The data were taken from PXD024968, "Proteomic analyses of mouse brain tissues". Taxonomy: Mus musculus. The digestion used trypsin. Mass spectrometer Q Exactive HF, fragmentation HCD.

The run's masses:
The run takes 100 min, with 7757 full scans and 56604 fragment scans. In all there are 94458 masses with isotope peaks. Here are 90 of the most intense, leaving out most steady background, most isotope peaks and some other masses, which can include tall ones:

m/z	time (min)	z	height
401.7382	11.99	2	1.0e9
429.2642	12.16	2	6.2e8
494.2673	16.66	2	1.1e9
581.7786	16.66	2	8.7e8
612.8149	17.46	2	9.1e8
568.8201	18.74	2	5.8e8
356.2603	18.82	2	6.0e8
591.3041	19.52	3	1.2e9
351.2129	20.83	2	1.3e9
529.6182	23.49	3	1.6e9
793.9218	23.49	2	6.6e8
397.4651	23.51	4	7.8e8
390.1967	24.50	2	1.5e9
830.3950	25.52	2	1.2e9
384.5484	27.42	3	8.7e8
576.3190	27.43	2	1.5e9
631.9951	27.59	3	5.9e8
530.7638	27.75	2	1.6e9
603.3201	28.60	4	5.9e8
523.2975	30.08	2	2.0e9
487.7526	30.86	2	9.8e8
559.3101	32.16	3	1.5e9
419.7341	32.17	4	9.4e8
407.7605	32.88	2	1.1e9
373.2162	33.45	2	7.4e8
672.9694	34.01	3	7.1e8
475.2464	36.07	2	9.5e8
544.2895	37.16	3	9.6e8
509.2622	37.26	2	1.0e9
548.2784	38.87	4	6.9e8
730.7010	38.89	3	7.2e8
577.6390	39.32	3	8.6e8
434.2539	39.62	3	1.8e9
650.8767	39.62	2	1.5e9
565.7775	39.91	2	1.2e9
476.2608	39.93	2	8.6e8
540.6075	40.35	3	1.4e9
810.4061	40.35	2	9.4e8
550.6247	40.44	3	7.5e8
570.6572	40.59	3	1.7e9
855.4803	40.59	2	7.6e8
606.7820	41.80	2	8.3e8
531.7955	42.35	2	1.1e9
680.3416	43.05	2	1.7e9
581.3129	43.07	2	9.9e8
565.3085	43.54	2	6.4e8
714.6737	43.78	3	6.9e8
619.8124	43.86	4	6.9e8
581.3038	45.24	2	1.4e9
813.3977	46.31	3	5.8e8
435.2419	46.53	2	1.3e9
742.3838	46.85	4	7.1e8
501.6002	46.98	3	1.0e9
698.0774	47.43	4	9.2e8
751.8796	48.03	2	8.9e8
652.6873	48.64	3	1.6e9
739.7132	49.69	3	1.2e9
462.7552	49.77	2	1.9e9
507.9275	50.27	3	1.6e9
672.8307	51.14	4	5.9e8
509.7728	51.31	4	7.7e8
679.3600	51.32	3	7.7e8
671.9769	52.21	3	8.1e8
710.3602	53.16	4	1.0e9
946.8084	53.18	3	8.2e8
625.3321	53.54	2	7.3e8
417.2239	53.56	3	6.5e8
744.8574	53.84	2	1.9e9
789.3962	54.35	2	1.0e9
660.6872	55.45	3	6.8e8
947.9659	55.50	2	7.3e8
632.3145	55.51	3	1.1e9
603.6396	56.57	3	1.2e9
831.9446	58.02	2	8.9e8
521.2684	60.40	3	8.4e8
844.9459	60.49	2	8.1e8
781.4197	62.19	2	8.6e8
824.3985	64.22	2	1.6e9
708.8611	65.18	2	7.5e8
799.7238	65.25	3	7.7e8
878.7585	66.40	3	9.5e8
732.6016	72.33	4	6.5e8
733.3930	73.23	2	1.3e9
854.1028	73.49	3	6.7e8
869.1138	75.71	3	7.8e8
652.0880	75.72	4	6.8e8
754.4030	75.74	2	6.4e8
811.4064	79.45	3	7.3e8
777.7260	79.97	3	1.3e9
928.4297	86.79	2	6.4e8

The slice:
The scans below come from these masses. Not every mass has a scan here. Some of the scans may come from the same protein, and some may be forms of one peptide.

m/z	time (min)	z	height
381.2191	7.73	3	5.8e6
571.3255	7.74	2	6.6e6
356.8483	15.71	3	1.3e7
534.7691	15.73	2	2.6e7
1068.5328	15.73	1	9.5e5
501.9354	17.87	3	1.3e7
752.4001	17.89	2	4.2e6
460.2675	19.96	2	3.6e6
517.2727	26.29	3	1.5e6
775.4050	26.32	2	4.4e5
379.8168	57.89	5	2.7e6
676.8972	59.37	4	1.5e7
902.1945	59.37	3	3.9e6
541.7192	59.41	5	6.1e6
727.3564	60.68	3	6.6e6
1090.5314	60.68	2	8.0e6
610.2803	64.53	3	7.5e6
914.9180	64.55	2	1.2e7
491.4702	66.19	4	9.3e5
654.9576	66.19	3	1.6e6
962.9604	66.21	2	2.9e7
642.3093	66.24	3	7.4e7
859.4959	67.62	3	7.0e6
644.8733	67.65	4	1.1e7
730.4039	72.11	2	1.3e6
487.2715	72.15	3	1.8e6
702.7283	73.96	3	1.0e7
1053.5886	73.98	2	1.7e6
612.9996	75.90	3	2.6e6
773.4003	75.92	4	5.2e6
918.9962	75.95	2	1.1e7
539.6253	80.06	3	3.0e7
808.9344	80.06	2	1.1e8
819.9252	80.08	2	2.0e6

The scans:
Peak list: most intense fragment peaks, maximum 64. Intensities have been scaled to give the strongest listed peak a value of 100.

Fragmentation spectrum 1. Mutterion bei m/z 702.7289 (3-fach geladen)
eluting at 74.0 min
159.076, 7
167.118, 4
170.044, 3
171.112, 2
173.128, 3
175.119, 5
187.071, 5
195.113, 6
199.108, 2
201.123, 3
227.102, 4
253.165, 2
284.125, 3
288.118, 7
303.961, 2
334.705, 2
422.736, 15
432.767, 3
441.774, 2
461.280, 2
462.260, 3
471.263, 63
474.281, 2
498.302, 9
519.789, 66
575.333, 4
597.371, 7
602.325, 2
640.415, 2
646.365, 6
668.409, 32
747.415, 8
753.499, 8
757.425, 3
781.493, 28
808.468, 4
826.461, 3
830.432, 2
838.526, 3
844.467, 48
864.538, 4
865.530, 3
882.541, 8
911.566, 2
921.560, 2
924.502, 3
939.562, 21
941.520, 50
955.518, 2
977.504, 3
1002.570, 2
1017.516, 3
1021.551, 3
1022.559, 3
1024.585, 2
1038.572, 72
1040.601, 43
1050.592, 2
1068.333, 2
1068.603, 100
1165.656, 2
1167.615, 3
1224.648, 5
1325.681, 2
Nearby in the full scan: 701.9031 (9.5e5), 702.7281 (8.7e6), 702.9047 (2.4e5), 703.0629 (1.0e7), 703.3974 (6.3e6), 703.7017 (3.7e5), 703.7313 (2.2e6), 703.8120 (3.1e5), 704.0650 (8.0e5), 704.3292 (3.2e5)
Fragment ions:
159.076 int(TG)
167.118 int(PP-CO)
171.112 int(VA)
175.119 y1
187.071 int(GE)
195.113 int(PP)
199.108 int(PT)
227.102 int(EP)
253.165 b2-NH3
284.125 int(GEP)
288.118 int(TGE)
334.705 b6++
422.736 y7++
432.767 b8-H2O++
441.774 b8++
461.280 b9-H2O++
462.260 y8-H2O++
471.263 y8++
474.281 y3
498.302 b4
519.789 y9++
575.333 y4
597.371 b5
640.415 a6
646.365 y5
668.409 b6
747.415 y6
753.499 a7
757.425 b15-H2O++
781.493 b7
826.461 y7-H2O
844.467 y7
882.541 b8
911.566 a9
939.562 b9
941.520 y8
1021.551 y9-NH3
1022.559 y9-NH3 isotope
1038.572 y9
1050.592 b10-H2O
1068.603 b10
1165.656 b11
1167.615 y10
1325.681 y12
Likeliest peptide: LRLDVAITGEPPPTATWLR
P(correct): 99%

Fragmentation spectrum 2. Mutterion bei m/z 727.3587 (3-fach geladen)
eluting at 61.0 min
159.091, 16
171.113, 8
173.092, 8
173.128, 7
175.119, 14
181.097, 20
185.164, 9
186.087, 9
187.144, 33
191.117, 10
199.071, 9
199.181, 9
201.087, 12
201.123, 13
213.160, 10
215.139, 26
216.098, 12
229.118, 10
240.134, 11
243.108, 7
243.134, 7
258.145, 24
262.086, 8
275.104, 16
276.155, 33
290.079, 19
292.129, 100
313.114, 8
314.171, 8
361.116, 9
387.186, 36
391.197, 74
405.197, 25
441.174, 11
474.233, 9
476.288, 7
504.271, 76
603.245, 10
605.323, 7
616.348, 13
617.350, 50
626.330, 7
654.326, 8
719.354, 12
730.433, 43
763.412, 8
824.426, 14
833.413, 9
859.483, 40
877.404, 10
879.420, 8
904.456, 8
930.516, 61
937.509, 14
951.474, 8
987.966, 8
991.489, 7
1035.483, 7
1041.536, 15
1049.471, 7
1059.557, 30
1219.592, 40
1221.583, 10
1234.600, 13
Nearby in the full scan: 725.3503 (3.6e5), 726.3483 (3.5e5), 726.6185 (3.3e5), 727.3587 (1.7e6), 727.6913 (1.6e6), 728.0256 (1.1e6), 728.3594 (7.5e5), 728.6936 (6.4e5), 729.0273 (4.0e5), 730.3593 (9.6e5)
Fragment ions:
173.092 int(EA-CO)
185.164 int(VI-CO)
186.087 int(GQ)
187.144 int(IT-CO)
201.087 int(EA)
201.123 int(VE-CO)
213.160 int(VI)
215.139 int(IT)
216.098 int(TN)
229.118 int(VE)
243.108 int(GGQ)
243.134 int(EL)
258.145 y2-H2O
262.086 int(C(+57.02)E-CO)
275.104 b2-NH3
276.155 y2
290.079 int(C(+57.02)E)
292.129 b2
314.171 int(AEL)
361.116 int(C(+57.02)EA)
387.186 y3-H2O
391.197 b3
405.197 y3
504.271 y4
605.323 b5
617.350 y5
730.433 y6
833.413 b8
859.483 y7
930.516 y8
1041.536 y9-H2O
1059.557 y9
1219.592 y10
Likeliest peptide: YQVITNGGQC(+57.02)EAELIVEEK
P(correct): 99%

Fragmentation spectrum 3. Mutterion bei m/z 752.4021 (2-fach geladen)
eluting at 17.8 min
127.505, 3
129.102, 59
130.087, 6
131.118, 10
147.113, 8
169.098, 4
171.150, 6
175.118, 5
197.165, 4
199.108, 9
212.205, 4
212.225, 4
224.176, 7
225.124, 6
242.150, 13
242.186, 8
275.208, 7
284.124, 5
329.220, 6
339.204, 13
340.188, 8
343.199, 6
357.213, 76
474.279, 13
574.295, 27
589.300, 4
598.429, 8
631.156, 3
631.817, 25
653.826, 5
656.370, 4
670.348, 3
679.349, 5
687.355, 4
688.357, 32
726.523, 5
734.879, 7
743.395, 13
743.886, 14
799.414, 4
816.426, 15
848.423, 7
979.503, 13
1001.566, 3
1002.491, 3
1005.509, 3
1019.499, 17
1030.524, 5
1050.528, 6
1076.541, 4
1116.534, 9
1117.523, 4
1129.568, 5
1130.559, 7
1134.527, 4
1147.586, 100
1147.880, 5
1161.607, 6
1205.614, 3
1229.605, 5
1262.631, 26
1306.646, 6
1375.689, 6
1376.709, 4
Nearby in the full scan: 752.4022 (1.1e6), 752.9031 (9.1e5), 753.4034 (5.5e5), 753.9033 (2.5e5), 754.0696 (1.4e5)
Fragment ions:
129.102 y1-H2O
130.087 y1-NH3
147.113 y1
169.098 int(PA)
224.176 b2-H2O
242.186 b2
284.124 int(DPA)
329.220 a3
339.204 b3-H2O
340.188 b3-NH3
357.213 b3
474.279 y4
574.295 y10++
589.300 y5
631.817 y11++
670.348 b6-H2O
679.349 b12++
688.357 b6
743.395 precursor-H2O++
743.886 precursor-NH3++
799.414 y7-NH3
816.426 b7
979.503 y8
1030.524 b9
1050.528 y9
1129.568 y10-H2O
1130.559 y10-NH3
1147.586 y10
1262.631 y11
1375.689 y12
Likeliest peptide: KLDPAYQVDRGNK
P(correct): 99%
Likely also present: LQTC(+57.02)C(+57.02)DKPLLKK [z=2] - b2 242.150, y2 275.208, b3 343.199, y5 598.429, y6 726.523, y9 1161.607, b10 1229.605

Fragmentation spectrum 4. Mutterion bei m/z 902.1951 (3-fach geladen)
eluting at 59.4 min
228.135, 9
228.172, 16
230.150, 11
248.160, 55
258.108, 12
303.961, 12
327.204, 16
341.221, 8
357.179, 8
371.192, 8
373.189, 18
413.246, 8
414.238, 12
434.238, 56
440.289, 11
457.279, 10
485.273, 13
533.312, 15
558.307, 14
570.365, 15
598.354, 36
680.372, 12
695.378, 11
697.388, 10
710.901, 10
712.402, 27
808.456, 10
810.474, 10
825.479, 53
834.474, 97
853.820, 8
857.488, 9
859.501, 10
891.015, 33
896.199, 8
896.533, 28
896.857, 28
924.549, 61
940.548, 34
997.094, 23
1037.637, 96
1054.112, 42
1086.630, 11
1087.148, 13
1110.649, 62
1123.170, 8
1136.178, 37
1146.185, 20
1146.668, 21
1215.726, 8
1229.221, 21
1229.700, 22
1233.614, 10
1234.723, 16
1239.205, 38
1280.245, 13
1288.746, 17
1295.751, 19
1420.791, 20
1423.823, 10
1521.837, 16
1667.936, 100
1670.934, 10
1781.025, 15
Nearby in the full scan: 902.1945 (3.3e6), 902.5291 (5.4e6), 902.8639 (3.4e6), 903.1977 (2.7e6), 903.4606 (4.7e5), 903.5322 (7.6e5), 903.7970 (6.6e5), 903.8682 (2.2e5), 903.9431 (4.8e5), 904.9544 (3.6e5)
Fragment ions:
228.135 int(LN)
228.172 b2
230.150 y2-H2O
248.160 y2
258.108 int(GEA)
327.204 int(NLV)
341.221 int(LNL)
357.179 int(VGEA)
371.192 int(GEAL)
373.189 int(PFQ)
413.246 b8++
414.238 b4
434.238 y3
440.289 int(LNLV)
457.279 a5
485.273 b5
533.312 y4
558.307 int(PFQGK)
570.365 a6
598.354 b6
695.378 b7-NH3
712.402 b7
808.456 b8-NH3
825.479 b8
834.474 y14++
857.488 y7
859.501 y23+++
891.015 y15++
896.199 precursor-H2O+++
896.533 precursor-NH3+++
924.549 b9
940.548 y16++
997.094 y17++
1037.637 b10
1054.112 y18++
1086.630 b20++
1110.649 y9
1136.178 b21++
1146.185 y20++
1229.221 b22++
1239.205 y22++
1280.245 y23-NH3++
1288.746 y23++
1295.751 y11
1423.823 y12
1667.936 y14
1781.025 y15
Likeliest peptide: KVGEALNLVIPFQGKPRPQVVWTK
P(correct): 99%

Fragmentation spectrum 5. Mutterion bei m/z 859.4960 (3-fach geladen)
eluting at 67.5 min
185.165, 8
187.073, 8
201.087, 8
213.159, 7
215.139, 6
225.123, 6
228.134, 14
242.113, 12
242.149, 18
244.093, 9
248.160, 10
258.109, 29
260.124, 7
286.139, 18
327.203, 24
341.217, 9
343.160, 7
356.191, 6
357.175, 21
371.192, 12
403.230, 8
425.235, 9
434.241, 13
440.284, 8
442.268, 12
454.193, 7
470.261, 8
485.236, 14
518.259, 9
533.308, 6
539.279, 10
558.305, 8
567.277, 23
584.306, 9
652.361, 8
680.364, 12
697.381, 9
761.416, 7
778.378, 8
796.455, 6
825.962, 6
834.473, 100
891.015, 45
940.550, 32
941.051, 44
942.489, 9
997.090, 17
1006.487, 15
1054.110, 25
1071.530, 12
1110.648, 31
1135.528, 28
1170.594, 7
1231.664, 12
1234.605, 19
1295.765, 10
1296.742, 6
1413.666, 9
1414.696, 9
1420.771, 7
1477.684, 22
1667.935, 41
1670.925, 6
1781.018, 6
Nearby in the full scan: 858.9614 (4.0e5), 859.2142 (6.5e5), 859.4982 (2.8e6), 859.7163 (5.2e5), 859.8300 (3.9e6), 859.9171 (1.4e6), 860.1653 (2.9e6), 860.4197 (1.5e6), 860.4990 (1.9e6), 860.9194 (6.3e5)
Against scan 4, this peptide measures about 128.10 Da lighter. Shared peaks include scan 4's y11, y14, y14++, y15, y15++, y16++, y17++ and y18++. Moved by the same mass: that scan's b4 to 286.139 (b3 here), b5 to 357.175 (b4 here), b6 to 470.261 (b5 here), b7 to 584.306 (b6 here), b8 to 697.381 (b7 here).
Fragment ions:
185.165 int(LV-CO)
187.073 int(GE)
201.087 int(EA)
213.159 int(LV)
228.134 int(LN)
248.160 y2
258.109 int(GEA)
286.139 b3
327.203 int(NLV)
341.217 int(LNL)
357.175 b4
371.192 int(GEAL)
434.241 y3
440.284 int(LNLV)
442.268 a5
470.261 b5
533.308 y4
558.305 int(PFQGK)
567.277 b6-NH3
584.306 b6
680.364 b7-NH3
697.381 b7
796.455 b8
825.962 y14-NH3++
834.473 y14++
891.015 y15++
940.550 y16++
941.051 y16++ isotope
997.090 y17++
1054.110 y18++
1110.648 y9
1295.765 y11
1667.935 y14
1781.018 y15
Likeliest peptide: VGEALNLVIPFQGKPRPQVVWTK
P(correct): 99%

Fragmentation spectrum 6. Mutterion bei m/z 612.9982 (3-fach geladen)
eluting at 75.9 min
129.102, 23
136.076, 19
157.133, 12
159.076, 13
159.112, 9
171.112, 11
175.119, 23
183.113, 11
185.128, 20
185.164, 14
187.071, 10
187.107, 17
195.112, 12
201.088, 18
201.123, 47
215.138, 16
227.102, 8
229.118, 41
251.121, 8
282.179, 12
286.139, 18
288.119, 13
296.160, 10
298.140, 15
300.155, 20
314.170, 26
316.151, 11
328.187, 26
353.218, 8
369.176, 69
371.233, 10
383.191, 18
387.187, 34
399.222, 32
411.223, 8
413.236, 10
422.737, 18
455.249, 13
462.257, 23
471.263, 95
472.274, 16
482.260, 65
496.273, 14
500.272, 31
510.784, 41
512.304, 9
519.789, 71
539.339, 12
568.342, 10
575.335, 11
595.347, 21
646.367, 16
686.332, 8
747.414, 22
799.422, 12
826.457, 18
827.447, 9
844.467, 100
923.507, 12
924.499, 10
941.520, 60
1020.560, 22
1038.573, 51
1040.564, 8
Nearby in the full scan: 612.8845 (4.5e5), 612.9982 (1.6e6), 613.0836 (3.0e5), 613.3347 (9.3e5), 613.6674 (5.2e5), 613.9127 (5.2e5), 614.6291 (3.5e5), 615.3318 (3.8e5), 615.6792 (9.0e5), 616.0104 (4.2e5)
Relative to scan 1, the neutral mass is about 269.19 Da lighter. Recurring here: that scan's y5, y6, y7, y7++, y8, y8++, y9 and y9++. Moved by the same mass: scan 1's b5 to 328.187 (b3 here), b6 to 399.222 (b4 here), b7 to 512.304 (b5 here), b10 to 799.422 (b8 here).
Fragment ions:
157.133 int(AI-CO)
159.076 int(TG)
171.112 int(VA)
175.119 y1
185.128 int(AI)
187.071 int(GE)
195.112 int(PP)
201.123 a2
215.138 int(IT)
227.102 int(EP)
229.118 b2
286.139 int(DVA)
288.119 int(TGE)
296.160 int(PPT)
328.187 b3
399.222 b4
422.737 y7++
462.257 y8-H2O++
471.263 y8++
510.784 y9-H2O++
512.304 b5
519.789 y9++
575.335 y4
595.347 b6-H2O
646.367 y5
747.414 y6
799.422 b8
826.457 y7-H2O
827.447 y7-NH3
844.467 y7
923.507 y8-H2O
924.499 y8-NH3
941.520 y8
1020.560 y9-H2O
1038.573 y9
Likeliest peptide: LDVAITGEPPPTATWLR
P(correct): 99%

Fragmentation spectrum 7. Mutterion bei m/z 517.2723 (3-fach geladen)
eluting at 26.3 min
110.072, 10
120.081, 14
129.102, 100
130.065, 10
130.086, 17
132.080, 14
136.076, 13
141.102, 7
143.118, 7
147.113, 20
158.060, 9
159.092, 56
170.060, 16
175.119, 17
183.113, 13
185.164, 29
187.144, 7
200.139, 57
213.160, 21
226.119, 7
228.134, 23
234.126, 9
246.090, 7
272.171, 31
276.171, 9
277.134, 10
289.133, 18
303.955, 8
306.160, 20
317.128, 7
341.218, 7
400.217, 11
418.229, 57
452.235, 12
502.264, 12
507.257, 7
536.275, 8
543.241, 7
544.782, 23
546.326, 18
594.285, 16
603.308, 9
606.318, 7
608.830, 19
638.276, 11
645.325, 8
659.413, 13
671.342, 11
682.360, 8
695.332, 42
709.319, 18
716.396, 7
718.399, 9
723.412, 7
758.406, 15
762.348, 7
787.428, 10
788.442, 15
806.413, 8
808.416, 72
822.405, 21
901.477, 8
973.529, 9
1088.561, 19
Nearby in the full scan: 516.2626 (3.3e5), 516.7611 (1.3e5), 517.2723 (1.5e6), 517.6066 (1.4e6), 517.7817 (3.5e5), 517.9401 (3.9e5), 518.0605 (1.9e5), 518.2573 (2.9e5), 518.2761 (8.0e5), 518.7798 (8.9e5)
Fragment ions:
120.081 Imm-F
129.102 y1-H2O
130.086 y1-NH3
147.113 y1
159.092 Imm-W
306.160 a2
400.217 y4-H2O
418.229 y4
536.275 y10-NH3++
544.782 y10++
546.326 y5
606.318 b10-H2O++
608.830 y11++
659.413 y6
682.360 y12++
762.348 b6
788.442 y7
973.529 y9
1088.561 y10
Likeliest peptide: WFKN(+0.98)GQEIKPSSK
P(correct): 98%

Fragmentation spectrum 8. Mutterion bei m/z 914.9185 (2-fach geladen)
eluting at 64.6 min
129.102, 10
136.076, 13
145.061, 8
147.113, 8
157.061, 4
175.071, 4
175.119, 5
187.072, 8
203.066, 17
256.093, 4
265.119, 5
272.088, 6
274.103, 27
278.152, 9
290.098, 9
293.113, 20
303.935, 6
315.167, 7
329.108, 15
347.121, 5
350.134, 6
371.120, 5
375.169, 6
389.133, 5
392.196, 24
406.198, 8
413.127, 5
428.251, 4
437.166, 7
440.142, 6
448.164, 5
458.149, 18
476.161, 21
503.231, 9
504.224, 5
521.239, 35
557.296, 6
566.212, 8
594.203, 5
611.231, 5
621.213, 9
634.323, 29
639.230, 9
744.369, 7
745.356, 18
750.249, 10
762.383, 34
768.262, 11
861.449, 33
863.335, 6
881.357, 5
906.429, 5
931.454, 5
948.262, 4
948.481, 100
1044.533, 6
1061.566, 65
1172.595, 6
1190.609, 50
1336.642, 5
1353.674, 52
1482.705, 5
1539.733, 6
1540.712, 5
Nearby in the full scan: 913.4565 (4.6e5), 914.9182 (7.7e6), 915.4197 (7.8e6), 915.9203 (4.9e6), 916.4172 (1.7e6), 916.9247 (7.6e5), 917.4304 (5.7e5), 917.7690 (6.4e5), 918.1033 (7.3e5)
Fragment ions:
129.102 y1-H2O
136.076 Imm-Y
145.061 int(SG)
147.113 y1
175.071 a2
187.072 int(GE)
203.066 b2
256.093 int(SGE-H2O)
265.119 int(EY-CO)
272.088 b3-H2O
274.103 int(SGE)
278.152 y2
290.098 b3
293.113 int(EY)
315.167 int(SVQ)
329.108 b4-H2O
347.121 b4
350.134 int(GEY)
375.169 y3-NH3
389.133 int(DSGE)
392.196 y3
406.198 int(YEL)
428.251 int(LSVQ)
437.166 int(SGEY)
448.164 a5
458.149 b5-H2O
476.161 b5
503.231 y4-H2O
521.239 y4
611.231 a6
621.213 b6-H2O
634.323 y5
639.230 b6
744.369 y6-H2O
745.356 y6-NH3
750.249 b7-H2O
762.383 y6
768.262 b7
861.449 y7
863.335 b8-H2O
881.357 b8
931.454 y8-NH3
948.481 y8
1044.533 y9-NH3
1061.566 y9
1172.595 y10-H2O
1190.609 y10
1336.642 y11-NH3
1353.674 y11
1482.705 y12
1539.733 y13
Likeliest peptide: SDSGEYELSVQIENMK
P(correct): 99%

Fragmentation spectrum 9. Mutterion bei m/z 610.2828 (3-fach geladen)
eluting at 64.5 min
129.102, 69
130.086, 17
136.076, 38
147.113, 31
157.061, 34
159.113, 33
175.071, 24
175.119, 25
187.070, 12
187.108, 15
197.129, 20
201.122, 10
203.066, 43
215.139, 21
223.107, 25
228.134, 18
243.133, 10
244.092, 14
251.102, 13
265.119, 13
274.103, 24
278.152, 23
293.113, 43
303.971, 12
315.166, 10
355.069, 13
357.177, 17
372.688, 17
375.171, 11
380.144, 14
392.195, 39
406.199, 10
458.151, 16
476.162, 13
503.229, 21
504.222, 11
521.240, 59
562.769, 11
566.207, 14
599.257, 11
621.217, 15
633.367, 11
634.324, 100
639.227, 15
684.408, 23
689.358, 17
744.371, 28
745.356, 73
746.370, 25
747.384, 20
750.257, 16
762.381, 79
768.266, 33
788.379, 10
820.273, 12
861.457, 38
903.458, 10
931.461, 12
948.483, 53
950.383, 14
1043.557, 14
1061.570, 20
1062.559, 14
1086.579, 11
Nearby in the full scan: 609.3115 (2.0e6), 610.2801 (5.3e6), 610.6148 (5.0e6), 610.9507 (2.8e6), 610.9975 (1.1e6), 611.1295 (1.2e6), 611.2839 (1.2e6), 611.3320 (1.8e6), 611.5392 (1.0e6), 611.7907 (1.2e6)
Same neutral mass as scan 8, at another charge and at about the same time. Recurring here: that scan's y2, y3, y4, y5, y6, y7, y8 and y9.
Fragment ions:
129.102 y1-H2O
130.086 y1-NH3
136.076 Imm-Y
147.113 y1
159.113 int(SV-CO)
175.071 a2
187.070 int(GE)
187.108 int(SV)
201.122 int(LS)
203.066 b2
215.139 int(EL-CO)
228.134 int(VQ)
243.133 int(EL)
244.092 int(EN)
265.119 int(EY-CO)
274.103 int(SGE)
278.152 y2
293.113 int(EY)
315.166 int(SVQ)
357.177 int(IEN)
372.688 y6-H2O++
375.171 y3-NH3
392.195 y3
406.199 int(YEL)
458.151 b5-H2O
476.162 b5
503.229 y4-H2O
521.240 y4
621.217 b6-H2O
634.324 y5
639.227 b6
744.371 y6-H2O
745.356 y6-NH3
750.257 b7-H2O
762.381 y6
768.266 b7
861.457 y7
931.461 y8-NH3
948.483 y8
950.383 b9-H2O
1043.557 y9-H2O
1061.570 y9
Likeliest peptide: SDSGEYELSVQIENMK
P(correct): 99%

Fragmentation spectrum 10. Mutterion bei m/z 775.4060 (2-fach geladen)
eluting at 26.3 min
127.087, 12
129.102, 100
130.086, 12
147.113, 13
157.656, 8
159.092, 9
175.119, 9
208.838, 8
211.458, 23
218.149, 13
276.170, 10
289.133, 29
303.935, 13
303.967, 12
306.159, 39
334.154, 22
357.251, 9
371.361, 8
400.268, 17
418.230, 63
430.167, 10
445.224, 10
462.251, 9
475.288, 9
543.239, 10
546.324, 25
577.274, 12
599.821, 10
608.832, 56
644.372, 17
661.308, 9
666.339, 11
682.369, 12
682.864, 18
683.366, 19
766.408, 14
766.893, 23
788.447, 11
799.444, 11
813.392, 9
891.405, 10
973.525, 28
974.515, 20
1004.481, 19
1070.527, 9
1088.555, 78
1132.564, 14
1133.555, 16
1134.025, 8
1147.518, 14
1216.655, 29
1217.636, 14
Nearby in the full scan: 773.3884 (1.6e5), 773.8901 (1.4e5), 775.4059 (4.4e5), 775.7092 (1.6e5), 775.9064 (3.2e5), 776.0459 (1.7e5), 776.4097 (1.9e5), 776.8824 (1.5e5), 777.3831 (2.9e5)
The same neutral mass as scan 7, at another charge and at about the same time. The peaks in common include that scan's y1, y4, y5, y7, y9, y10, y11++ and y12++.
Fragment ions:
129.102 y1-H2O
130.086 y1-NH3
147.113 y1
159.092 Imm-W
276.170 int(FK)
306.159 a2
334.154 b2
418.230 y4
445.224 b3-NH3
462.251 b3
546.324 y5
577.274 b4
599.821 y11-H2O++
608.832 y11++
682.369 y12++
766.408 precursor-H2O++
766.893 precursor-NH3++
788.447 y7
891.405 b7
973.525 y9
1004.481 b8
1070.527 y10-H2O
1088.555 y10
1132.564 b9
1216.655 y11
Likeliest peptide: WFKN(+0.98)GQEIKPSSK
P(correct): 95%

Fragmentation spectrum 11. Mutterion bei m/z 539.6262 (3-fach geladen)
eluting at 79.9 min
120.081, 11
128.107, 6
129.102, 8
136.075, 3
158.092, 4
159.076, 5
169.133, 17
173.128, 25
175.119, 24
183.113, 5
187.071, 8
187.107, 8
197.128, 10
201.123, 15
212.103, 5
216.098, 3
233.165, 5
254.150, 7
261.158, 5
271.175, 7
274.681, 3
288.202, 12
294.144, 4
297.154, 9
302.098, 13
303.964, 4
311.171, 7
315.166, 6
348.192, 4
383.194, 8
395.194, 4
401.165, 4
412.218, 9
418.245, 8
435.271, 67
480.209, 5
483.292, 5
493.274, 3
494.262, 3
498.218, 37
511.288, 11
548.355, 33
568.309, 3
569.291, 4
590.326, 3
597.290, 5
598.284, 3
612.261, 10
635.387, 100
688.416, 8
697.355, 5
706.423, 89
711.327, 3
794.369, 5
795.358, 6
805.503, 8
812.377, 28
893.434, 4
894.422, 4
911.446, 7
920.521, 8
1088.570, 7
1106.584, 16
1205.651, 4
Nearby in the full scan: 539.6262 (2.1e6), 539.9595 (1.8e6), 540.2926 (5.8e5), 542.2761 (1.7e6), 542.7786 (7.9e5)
Fragment ions:
120.081 Imm-F
158.092 y1-NH3
159.076 int(AS)
169.133 int(PV-CO)
173.128 a2
175.119 y1
183.113 b2-H2O
187.071 int(GE)
197.128 int(PV)
201.123 b2
212.103 int(NP)
216.098 int(TN)
233.165 int(IF-CO)
254.150 int(PVG)
261.158 int(IF)
271.175 y2-NH3
274.681 y4++
288.202 y2
297.154 b3-H2O
302.098 int(GED)
311.171 int(NPV)
315.166 b3
348.192 int(SIF)
383.194 int(PVGE)
395.194 b4-NH3
401.165 int(VGED)
412.218 b4
418.245 y3-NH3
435.271 y3
483.292 a5
493.274 b5-H2O
494.262 b5-NH3
498.218 int(PVGED)
511.288 b5
548.355 y4
568.309 b6
597.290 int(PVGEDV)
635.387 y5
688.416 y6-H2O
697.355 b7
706.423 y6
794.369 b8-H2O
795.358 b8-NH3
812.377 b8
893.434 b9-H2O
894.422 b9-NH3
911.446 b9
920.521 y8
1088.570 y10-H2O
1106.584 y10
1205.651 y11
Likeliest peptide: VTNPVGEDVASIFLR
P(correct): 99%

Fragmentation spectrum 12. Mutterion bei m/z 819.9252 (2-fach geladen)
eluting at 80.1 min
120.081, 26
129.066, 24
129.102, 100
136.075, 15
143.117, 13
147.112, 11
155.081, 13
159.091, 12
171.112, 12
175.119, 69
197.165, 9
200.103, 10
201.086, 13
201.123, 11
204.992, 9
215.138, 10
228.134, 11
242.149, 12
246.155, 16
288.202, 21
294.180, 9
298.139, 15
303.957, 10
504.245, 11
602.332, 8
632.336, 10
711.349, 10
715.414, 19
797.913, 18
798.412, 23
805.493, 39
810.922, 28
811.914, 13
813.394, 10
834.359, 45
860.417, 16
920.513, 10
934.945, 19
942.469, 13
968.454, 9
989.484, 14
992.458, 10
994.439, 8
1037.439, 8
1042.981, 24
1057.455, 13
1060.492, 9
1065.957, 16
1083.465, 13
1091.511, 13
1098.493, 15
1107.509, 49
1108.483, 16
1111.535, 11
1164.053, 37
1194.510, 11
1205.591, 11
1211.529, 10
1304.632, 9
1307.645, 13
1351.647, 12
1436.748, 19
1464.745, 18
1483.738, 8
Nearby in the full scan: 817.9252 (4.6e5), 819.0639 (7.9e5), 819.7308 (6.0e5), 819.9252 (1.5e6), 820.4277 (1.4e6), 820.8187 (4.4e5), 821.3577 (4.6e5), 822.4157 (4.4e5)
Fragment ions:
120.081 Imm-F
175.119 y1
201.123 b2
288.202 y2
298.139 b3-NH3
711.349 y13-NH3++
805.493 y7
810.922 precursor-H2O++
834.359 b8
920.513 y8
1111.535 y10-NH3
1351.647 b13
Likeliest peptide: VTNPVGEDVASIFLR and a sodium ion in place of a proton (+21.982 Da), position not fixed by the fragments
P(correct): 40%
Other possibilities: another sequence or form [60%]

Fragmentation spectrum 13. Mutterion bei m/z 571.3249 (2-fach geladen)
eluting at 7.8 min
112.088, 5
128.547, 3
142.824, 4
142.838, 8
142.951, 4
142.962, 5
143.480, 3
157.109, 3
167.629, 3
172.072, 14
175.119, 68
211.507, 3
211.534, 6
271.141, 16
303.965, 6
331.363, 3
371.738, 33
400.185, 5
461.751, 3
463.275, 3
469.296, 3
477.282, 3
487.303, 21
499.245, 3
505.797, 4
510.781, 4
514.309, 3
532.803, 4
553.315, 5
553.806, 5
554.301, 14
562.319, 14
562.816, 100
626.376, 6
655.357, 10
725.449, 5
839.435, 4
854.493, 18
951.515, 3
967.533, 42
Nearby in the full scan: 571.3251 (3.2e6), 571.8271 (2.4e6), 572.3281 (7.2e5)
Fragment ions:
112.088 Imm-R-NH3
157.109 y1-H2O
172.072 b2
175.119 y1
271.141 b3
371.738 y6++
400.185 b4
469.296 y4-H2O
477.282 y8-NH3++
487.303 y4
499.245 b5
505.797 y9-NH3++
514.309 y9++
562.319 precursor-H2O++
562.816 precursor-NH3++
626.376 y5-NH3
655.357 b6
725.449 y6-NH3
839.435 b8
854.493 y7-NH3
967.533 b9
Likeliest peptide: NGVEVRPSKR
P(correct): 99%

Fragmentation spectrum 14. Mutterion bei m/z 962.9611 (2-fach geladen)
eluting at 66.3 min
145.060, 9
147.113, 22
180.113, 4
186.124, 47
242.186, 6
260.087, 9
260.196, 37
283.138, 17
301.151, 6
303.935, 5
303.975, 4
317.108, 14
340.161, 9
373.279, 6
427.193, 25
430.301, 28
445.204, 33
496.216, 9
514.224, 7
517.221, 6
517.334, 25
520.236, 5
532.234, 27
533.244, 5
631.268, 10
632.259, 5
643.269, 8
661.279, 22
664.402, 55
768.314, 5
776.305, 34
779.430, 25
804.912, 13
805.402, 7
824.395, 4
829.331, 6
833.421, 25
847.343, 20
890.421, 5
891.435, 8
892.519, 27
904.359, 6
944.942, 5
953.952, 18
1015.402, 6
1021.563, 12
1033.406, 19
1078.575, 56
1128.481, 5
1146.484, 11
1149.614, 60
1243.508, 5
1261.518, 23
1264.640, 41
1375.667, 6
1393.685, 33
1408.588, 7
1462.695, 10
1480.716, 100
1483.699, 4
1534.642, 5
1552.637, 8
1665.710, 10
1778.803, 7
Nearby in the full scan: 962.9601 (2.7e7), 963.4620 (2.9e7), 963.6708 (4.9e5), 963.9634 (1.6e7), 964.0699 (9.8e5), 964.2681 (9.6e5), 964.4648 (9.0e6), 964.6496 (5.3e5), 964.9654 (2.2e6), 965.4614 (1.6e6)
Fragment ions:
145.060 b2
147.113 y1
186.124 int(GK)
242.186 y2-H2O
260.087 b3
260.196 y2
301.151 int(DGK)
317.108 b4
373.279 y3
427.193 b5-H2O
430.301 y4
445.204 b5
514.224 b6-H2O
517.334 y5
532.234 b6
631.268 b13++
643.269 b7-H2O
661.279 b7
664.402 y6
768.314 b16-NH3++
776.305 b8
779.430 y7
804.912 y15++
829.331 b9-H2O
833.421 y16++
847.343 b9
892.519 y8
904.359 b10
953.952 precursor-H2O++
1015.402 b11-H2O
1021.563 y9
1033.406 b11
1078.575 y10
1128.481 b12-H2O
1146.484 b12
1149.614 y11
1243.508 b13-H2O
1261.518 b13
1264.640 y12
1375.667 y13-H2O
1393.685 y13
1408.588 b14
1462.695 y14-H2O
1480.716 y14
1534.642 b16-H2O
1552.637 b16
1665.710 b17
1778.803 b18
Likeliest peptide: SGDGKSEDAGELDFSGLLK
P(correct): 99%

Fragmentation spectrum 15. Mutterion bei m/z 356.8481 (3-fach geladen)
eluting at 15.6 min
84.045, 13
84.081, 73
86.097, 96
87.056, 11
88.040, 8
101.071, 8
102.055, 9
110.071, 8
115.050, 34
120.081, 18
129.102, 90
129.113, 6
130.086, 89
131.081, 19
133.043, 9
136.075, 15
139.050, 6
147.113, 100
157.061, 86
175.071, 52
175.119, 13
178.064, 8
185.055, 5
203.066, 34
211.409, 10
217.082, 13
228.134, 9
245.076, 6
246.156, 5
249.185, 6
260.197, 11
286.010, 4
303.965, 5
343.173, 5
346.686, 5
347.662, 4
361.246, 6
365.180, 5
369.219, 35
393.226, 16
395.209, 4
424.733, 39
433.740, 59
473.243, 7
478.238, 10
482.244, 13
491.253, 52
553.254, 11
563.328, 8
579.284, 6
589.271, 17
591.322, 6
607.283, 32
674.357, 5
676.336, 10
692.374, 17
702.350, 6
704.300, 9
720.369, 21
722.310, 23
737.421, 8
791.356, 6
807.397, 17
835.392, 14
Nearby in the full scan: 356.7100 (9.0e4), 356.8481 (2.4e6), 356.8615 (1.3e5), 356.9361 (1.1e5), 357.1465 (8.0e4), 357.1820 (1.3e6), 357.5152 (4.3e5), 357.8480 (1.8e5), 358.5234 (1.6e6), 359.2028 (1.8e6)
Fragment ions:
84.045 Imm-E-H2O
84.081 Imm-K-NH3
86.097 Imm-L/I
88.040 Imm-D
102.055 Imm-E
129.102 y1-H2O
129.113 Imm-R
130.086 y1-NH3
136.075 Imm-Y
147.113 y1
175.071 a2
185.055 b2-H2O
203.066 b2
217.082 int(DE-CO)
245.076 int(DE)
260.197 y2
343.173 int(EGR)
361.246 y3
369.219 y6++
424.733 y7-H2O++
433.740 y7++
478.238 int(GRYT)
482.244 y8-H2O++
491.253 y8++
Likeliest peptide: SDEGRYTIK
P(correct): 99%

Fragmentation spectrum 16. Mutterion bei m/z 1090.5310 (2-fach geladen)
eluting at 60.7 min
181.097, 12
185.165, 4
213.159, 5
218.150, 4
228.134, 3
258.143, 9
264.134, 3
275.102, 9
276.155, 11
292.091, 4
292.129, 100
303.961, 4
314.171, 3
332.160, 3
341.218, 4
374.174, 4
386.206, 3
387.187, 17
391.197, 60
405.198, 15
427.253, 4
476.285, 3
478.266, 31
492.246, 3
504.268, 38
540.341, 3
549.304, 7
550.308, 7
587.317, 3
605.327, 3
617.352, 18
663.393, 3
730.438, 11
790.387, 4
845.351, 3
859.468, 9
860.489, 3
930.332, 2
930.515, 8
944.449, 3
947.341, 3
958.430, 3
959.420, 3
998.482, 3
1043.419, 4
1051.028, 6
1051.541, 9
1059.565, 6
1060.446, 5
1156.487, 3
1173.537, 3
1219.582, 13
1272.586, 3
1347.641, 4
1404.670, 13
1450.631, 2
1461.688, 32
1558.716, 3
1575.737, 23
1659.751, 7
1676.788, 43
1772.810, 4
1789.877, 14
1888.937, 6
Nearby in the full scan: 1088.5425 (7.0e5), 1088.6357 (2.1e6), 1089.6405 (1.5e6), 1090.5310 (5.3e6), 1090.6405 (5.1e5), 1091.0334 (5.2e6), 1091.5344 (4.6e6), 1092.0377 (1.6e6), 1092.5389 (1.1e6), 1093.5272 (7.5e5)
Same neutral mass as scan 2, in a different charge state and at about the same time. Shared peaks include scan 2's y3, y4, y5, y6, y7, y8, y9 and y10.
Fragment ions:
185.165 int(VI-CO)
213.159 int(VI)
228.134 int(QV)
258.143 y2-H2O
264.134 a2
275.102 b2-NH3
276.155 y2
292.129 b2
314.171 int(AEL)
341.218 int(QVI)
374.174 b3-NH3
386.206 int(ITNG)
387.187 y3-H2O
391.197 b3
405.198 y3
427.253 int(AELI)
504.268 y4
587.317 b5-H2O
605.327 b5
617.352 y5
730.438 y6
859.468 y7
930.515 y8
944.449 b9-NH3
1059.565 y9
1219.582 y10
1347.641 y11
1404.670 y12
1450.631 b13
1461.688 y13
1558.716 y14-NH3
1575.737 y14
1659.751 b15-NH3
1676.788 b15
1789.877 y16
1888.937 y17
Likeliest peptide: YQVITNGGQC(+57.02)EAELIVEEK
P(correct): 99%

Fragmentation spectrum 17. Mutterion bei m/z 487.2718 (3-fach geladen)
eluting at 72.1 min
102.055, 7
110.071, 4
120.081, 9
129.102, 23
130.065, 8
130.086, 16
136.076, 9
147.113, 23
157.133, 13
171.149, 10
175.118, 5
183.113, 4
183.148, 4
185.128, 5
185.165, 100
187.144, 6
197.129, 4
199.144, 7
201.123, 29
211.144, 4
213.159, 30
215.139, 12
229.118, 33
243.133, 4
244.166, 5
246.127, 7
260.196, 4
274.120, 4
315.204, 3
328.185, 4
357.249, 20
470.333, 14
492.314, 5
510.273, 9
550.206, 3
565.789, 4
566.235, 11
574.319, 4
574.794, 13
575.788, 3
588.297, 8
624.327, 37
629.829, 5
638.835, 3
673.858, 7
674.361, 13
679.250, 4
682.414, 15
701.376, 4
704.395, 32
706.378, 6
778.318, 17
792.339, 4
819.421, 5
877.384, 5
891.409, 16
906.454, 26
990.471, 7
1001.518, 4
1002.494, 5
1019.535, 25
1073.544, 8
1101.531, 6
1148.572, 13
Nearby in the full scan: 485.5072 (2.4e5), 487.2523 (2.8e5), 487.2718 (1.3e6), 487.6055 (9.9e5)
Fragment ions:
102.055 Imm-E
129.102 y1-H2O
130.086 y1-NH3
147.113 y1
171.149 int(VV-CO)
183.113 int(IS-H2O)
183.148 int(LP-CO)
185.165 a2
199.144 int(VV)
201.123 int(IS)
211.144 int(LP)
213.159 b2
215.139 int(EI-CO)
229.118 int(VE)
243.133 int(EI)
260.196 y2
328.185 int(VVE)
357.249 y3
470.333 y4
510.273 y9++
565.789 y10-H2O++
574.794 y10++
624.327 y11++
673.858 y12++
682.414 y6
819.421 y7
906.454 y8
990.471 b9
1001.518 y9-H2O
1019.535 y9
1148.572 y10
Likeliest peptide: LVVEISDPDLPLK with a sodium ion in place of a proton (+21.982 Da) (unlocalised)
P(correct): 90%

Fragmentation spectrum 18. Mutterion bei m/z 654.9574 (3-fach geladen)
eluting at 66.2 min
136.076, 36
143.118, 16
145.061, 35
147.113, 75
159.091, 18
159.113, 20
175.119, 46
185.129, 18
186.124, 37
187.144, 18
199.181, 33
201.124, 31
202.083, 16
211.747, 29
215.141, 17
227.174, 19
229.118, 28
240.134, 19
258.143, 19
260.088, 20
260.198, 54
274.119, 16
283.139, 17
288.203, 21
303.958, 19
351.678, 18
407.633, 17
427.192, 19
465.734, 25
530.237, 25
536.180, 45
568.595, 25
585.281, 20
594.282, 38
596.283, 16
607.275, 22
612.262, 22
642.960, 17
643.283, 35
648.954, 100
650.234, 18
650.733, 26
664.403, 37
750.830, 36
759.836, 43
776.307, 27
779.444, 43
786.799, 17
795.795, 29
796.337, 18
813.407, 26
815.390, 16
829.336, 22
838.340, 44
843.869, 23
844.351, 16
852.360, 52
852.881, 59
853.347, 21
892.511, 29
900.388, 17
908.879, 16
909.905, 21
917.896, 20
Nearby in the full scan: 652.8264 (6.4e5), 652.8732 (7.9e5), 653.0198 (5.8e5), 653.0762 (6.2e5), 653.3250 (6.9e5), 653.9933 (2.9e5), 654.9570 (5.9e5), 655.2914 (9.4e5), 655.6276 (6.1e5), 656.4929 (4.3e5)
Compared with scan 14, this peptide measures about 37.94 Da heavier. Recurring here: scan 14's b2, b3, b8, y1, y2, y6 and y8. Shifted by that mass, divided by the ion's charge: scan 14's b13++ to 650.234.
Fragment ions:
145.061 b2
147.113 y1
186.124 int(GK)
187.144 y3++
199.181 int(LL-CO)
201.124 int(LD-CO)
227.174 int(LL)
229.118 int(LD)
240.134 int(SGL-H2O)
258.143 int(SGL)
260.088 b3
260.198 y2
427.192 b5-H2O
536.180 b11++
568.595 y16+++
585.281 y11-H2O++
594.282 y11++
643.283 y12-NH3++
648.954 precursor-H2O+++
650.234 b13++
650.733 b13++ isotope
664.403 y6
750.830 y14-H2O++
759.836 y14++
776.307 b8
786.799 b16-H2O++
795.795 b16++
829.336 b9-H2O
892.511 y8
908.879 b18++
909.905 y17++
Likeliest peptide: SGDGKSEDAGELDFSGLLK + a calcium ion in place of two protons (+37.947 Da) (site open)
P(correct): 90%

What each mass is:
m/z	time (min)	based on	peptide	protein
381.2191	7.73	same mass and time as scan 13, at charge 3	NGVEVRPSKR	Mybpc2
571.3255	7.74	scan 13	NGVEVRPSKR	Mybpc2
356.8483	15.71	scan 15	SDEGRYTIK	Mybpc2
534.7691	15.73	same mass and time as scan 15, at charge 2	SDEGRYTIK	Mybpc2
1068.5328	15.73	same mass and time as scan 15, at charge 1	SDEGRYTIK	Mybpc2
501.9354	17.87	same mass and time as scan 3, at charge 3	KLDPAYQVDRGNK	Mybpc2
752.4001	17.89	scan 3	KLDPAYQVDRGNK	Mybpc2
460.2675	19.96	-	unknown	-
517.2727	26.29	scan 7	WFKN(+0.98)GQEIKPSSK	Mybpc2
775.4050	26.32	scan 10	WFKN(+0.98)GQEIKPSSK	Mybpc2
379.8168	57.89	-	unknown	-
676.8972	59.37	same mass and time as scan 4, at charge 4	KVGEALNLVIPFQGKPRPQVVWTK	Mybpc2
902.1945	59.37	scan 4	KVGEALNLVIPFQGKPRPQVVWTK	Mybpc2
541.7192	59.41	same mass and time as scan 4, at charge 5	KVGEALNLVIPFQGKPRPQVVWTK	Mybpc2
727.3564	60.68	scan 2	YQVITNGGQC(+57.02)EAELIVEEK	Mybpc2
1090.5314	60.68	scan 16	YQVITNGGQC(+57.02)EAELIVEEK	Mybpc2
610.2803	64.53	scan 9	SDSGEYELSVQIENMK	Mybpc2
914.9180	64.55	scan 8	SDSGEYELSVQIENMK	Mybpc2
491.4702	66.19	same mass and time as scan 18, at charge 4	SGDGKSEDAGELDFSGLLK + a calcium ion in place of two protons (+37.947 Da) (site open)	Mybpc2
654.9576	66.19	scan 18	SGDGKSEDAGELDFSGLLK with a calcium ion in place of two protons (+37.947 Da); the site is not settled	Mybpc2
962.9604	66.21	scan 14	SGDGKSEDAGELDFSGLLK	Mybpc2
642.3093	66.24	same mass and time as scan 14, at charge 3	SGDGKSEDAGELDFSGLLK	Mybpc2
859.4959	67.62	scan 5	VGEALNLVIPFQGKPRPQVVWTK	Mybpc2
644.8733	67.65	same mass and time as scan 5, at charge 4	VGEALNLVIPFQGKPRPQVVWTK	Mybpc2
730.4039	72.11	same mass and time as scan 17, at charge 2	LVVEISDPDLPLK, carrying a sodium ion in place of a proton (+21.982 Da) at an undetermined site	Mybpc2
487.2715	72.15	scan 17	LVVEISDPDLPLK with a sodium ion in place of a proton (+21.982 Da) (unlocalised)	Mybpc2
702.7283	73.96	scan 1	LRLDVAITGEPPPTATWLR	Mybpc2
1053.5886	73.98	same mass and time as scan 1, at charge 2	LRLDVAITGEPPPTATWLR	Mybpc2
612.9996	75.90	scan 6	LDVAITGEPPPTATWLR	Mybpc2
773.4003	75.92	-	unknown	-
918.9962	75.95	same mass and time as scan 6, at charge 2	LDVAITGEPPPTATWLR	Mybpc2
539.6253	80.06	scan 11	VTNPVGEDVASIFLR	Mybpc2
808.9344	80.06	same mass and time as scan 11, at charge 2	VTNPVGEDVASIFLR	Mybpc2
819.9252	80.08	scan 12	VTNPVGEDVASIFLR + a sodium ion in place of a proton (+21.982 Da) (site open) (only a guess)	Mybpc2, if the peptide is right

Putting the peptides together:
- Scans 1, 2, 3, 4, 5, 6, 7, 8, 9, 10, 11, 13, 14, 15, 16, 17 and 18: 13 peptides of Myosin-binding protein C, fast-type (Mybpc2, Q5XKE0). These scans cover residues 167-185, 256-268, 271-296, 414-432, 469-478, 557-575, 606-629, 848-871 and 900-915 of its 1136 residues. Scan 12 may belong here too.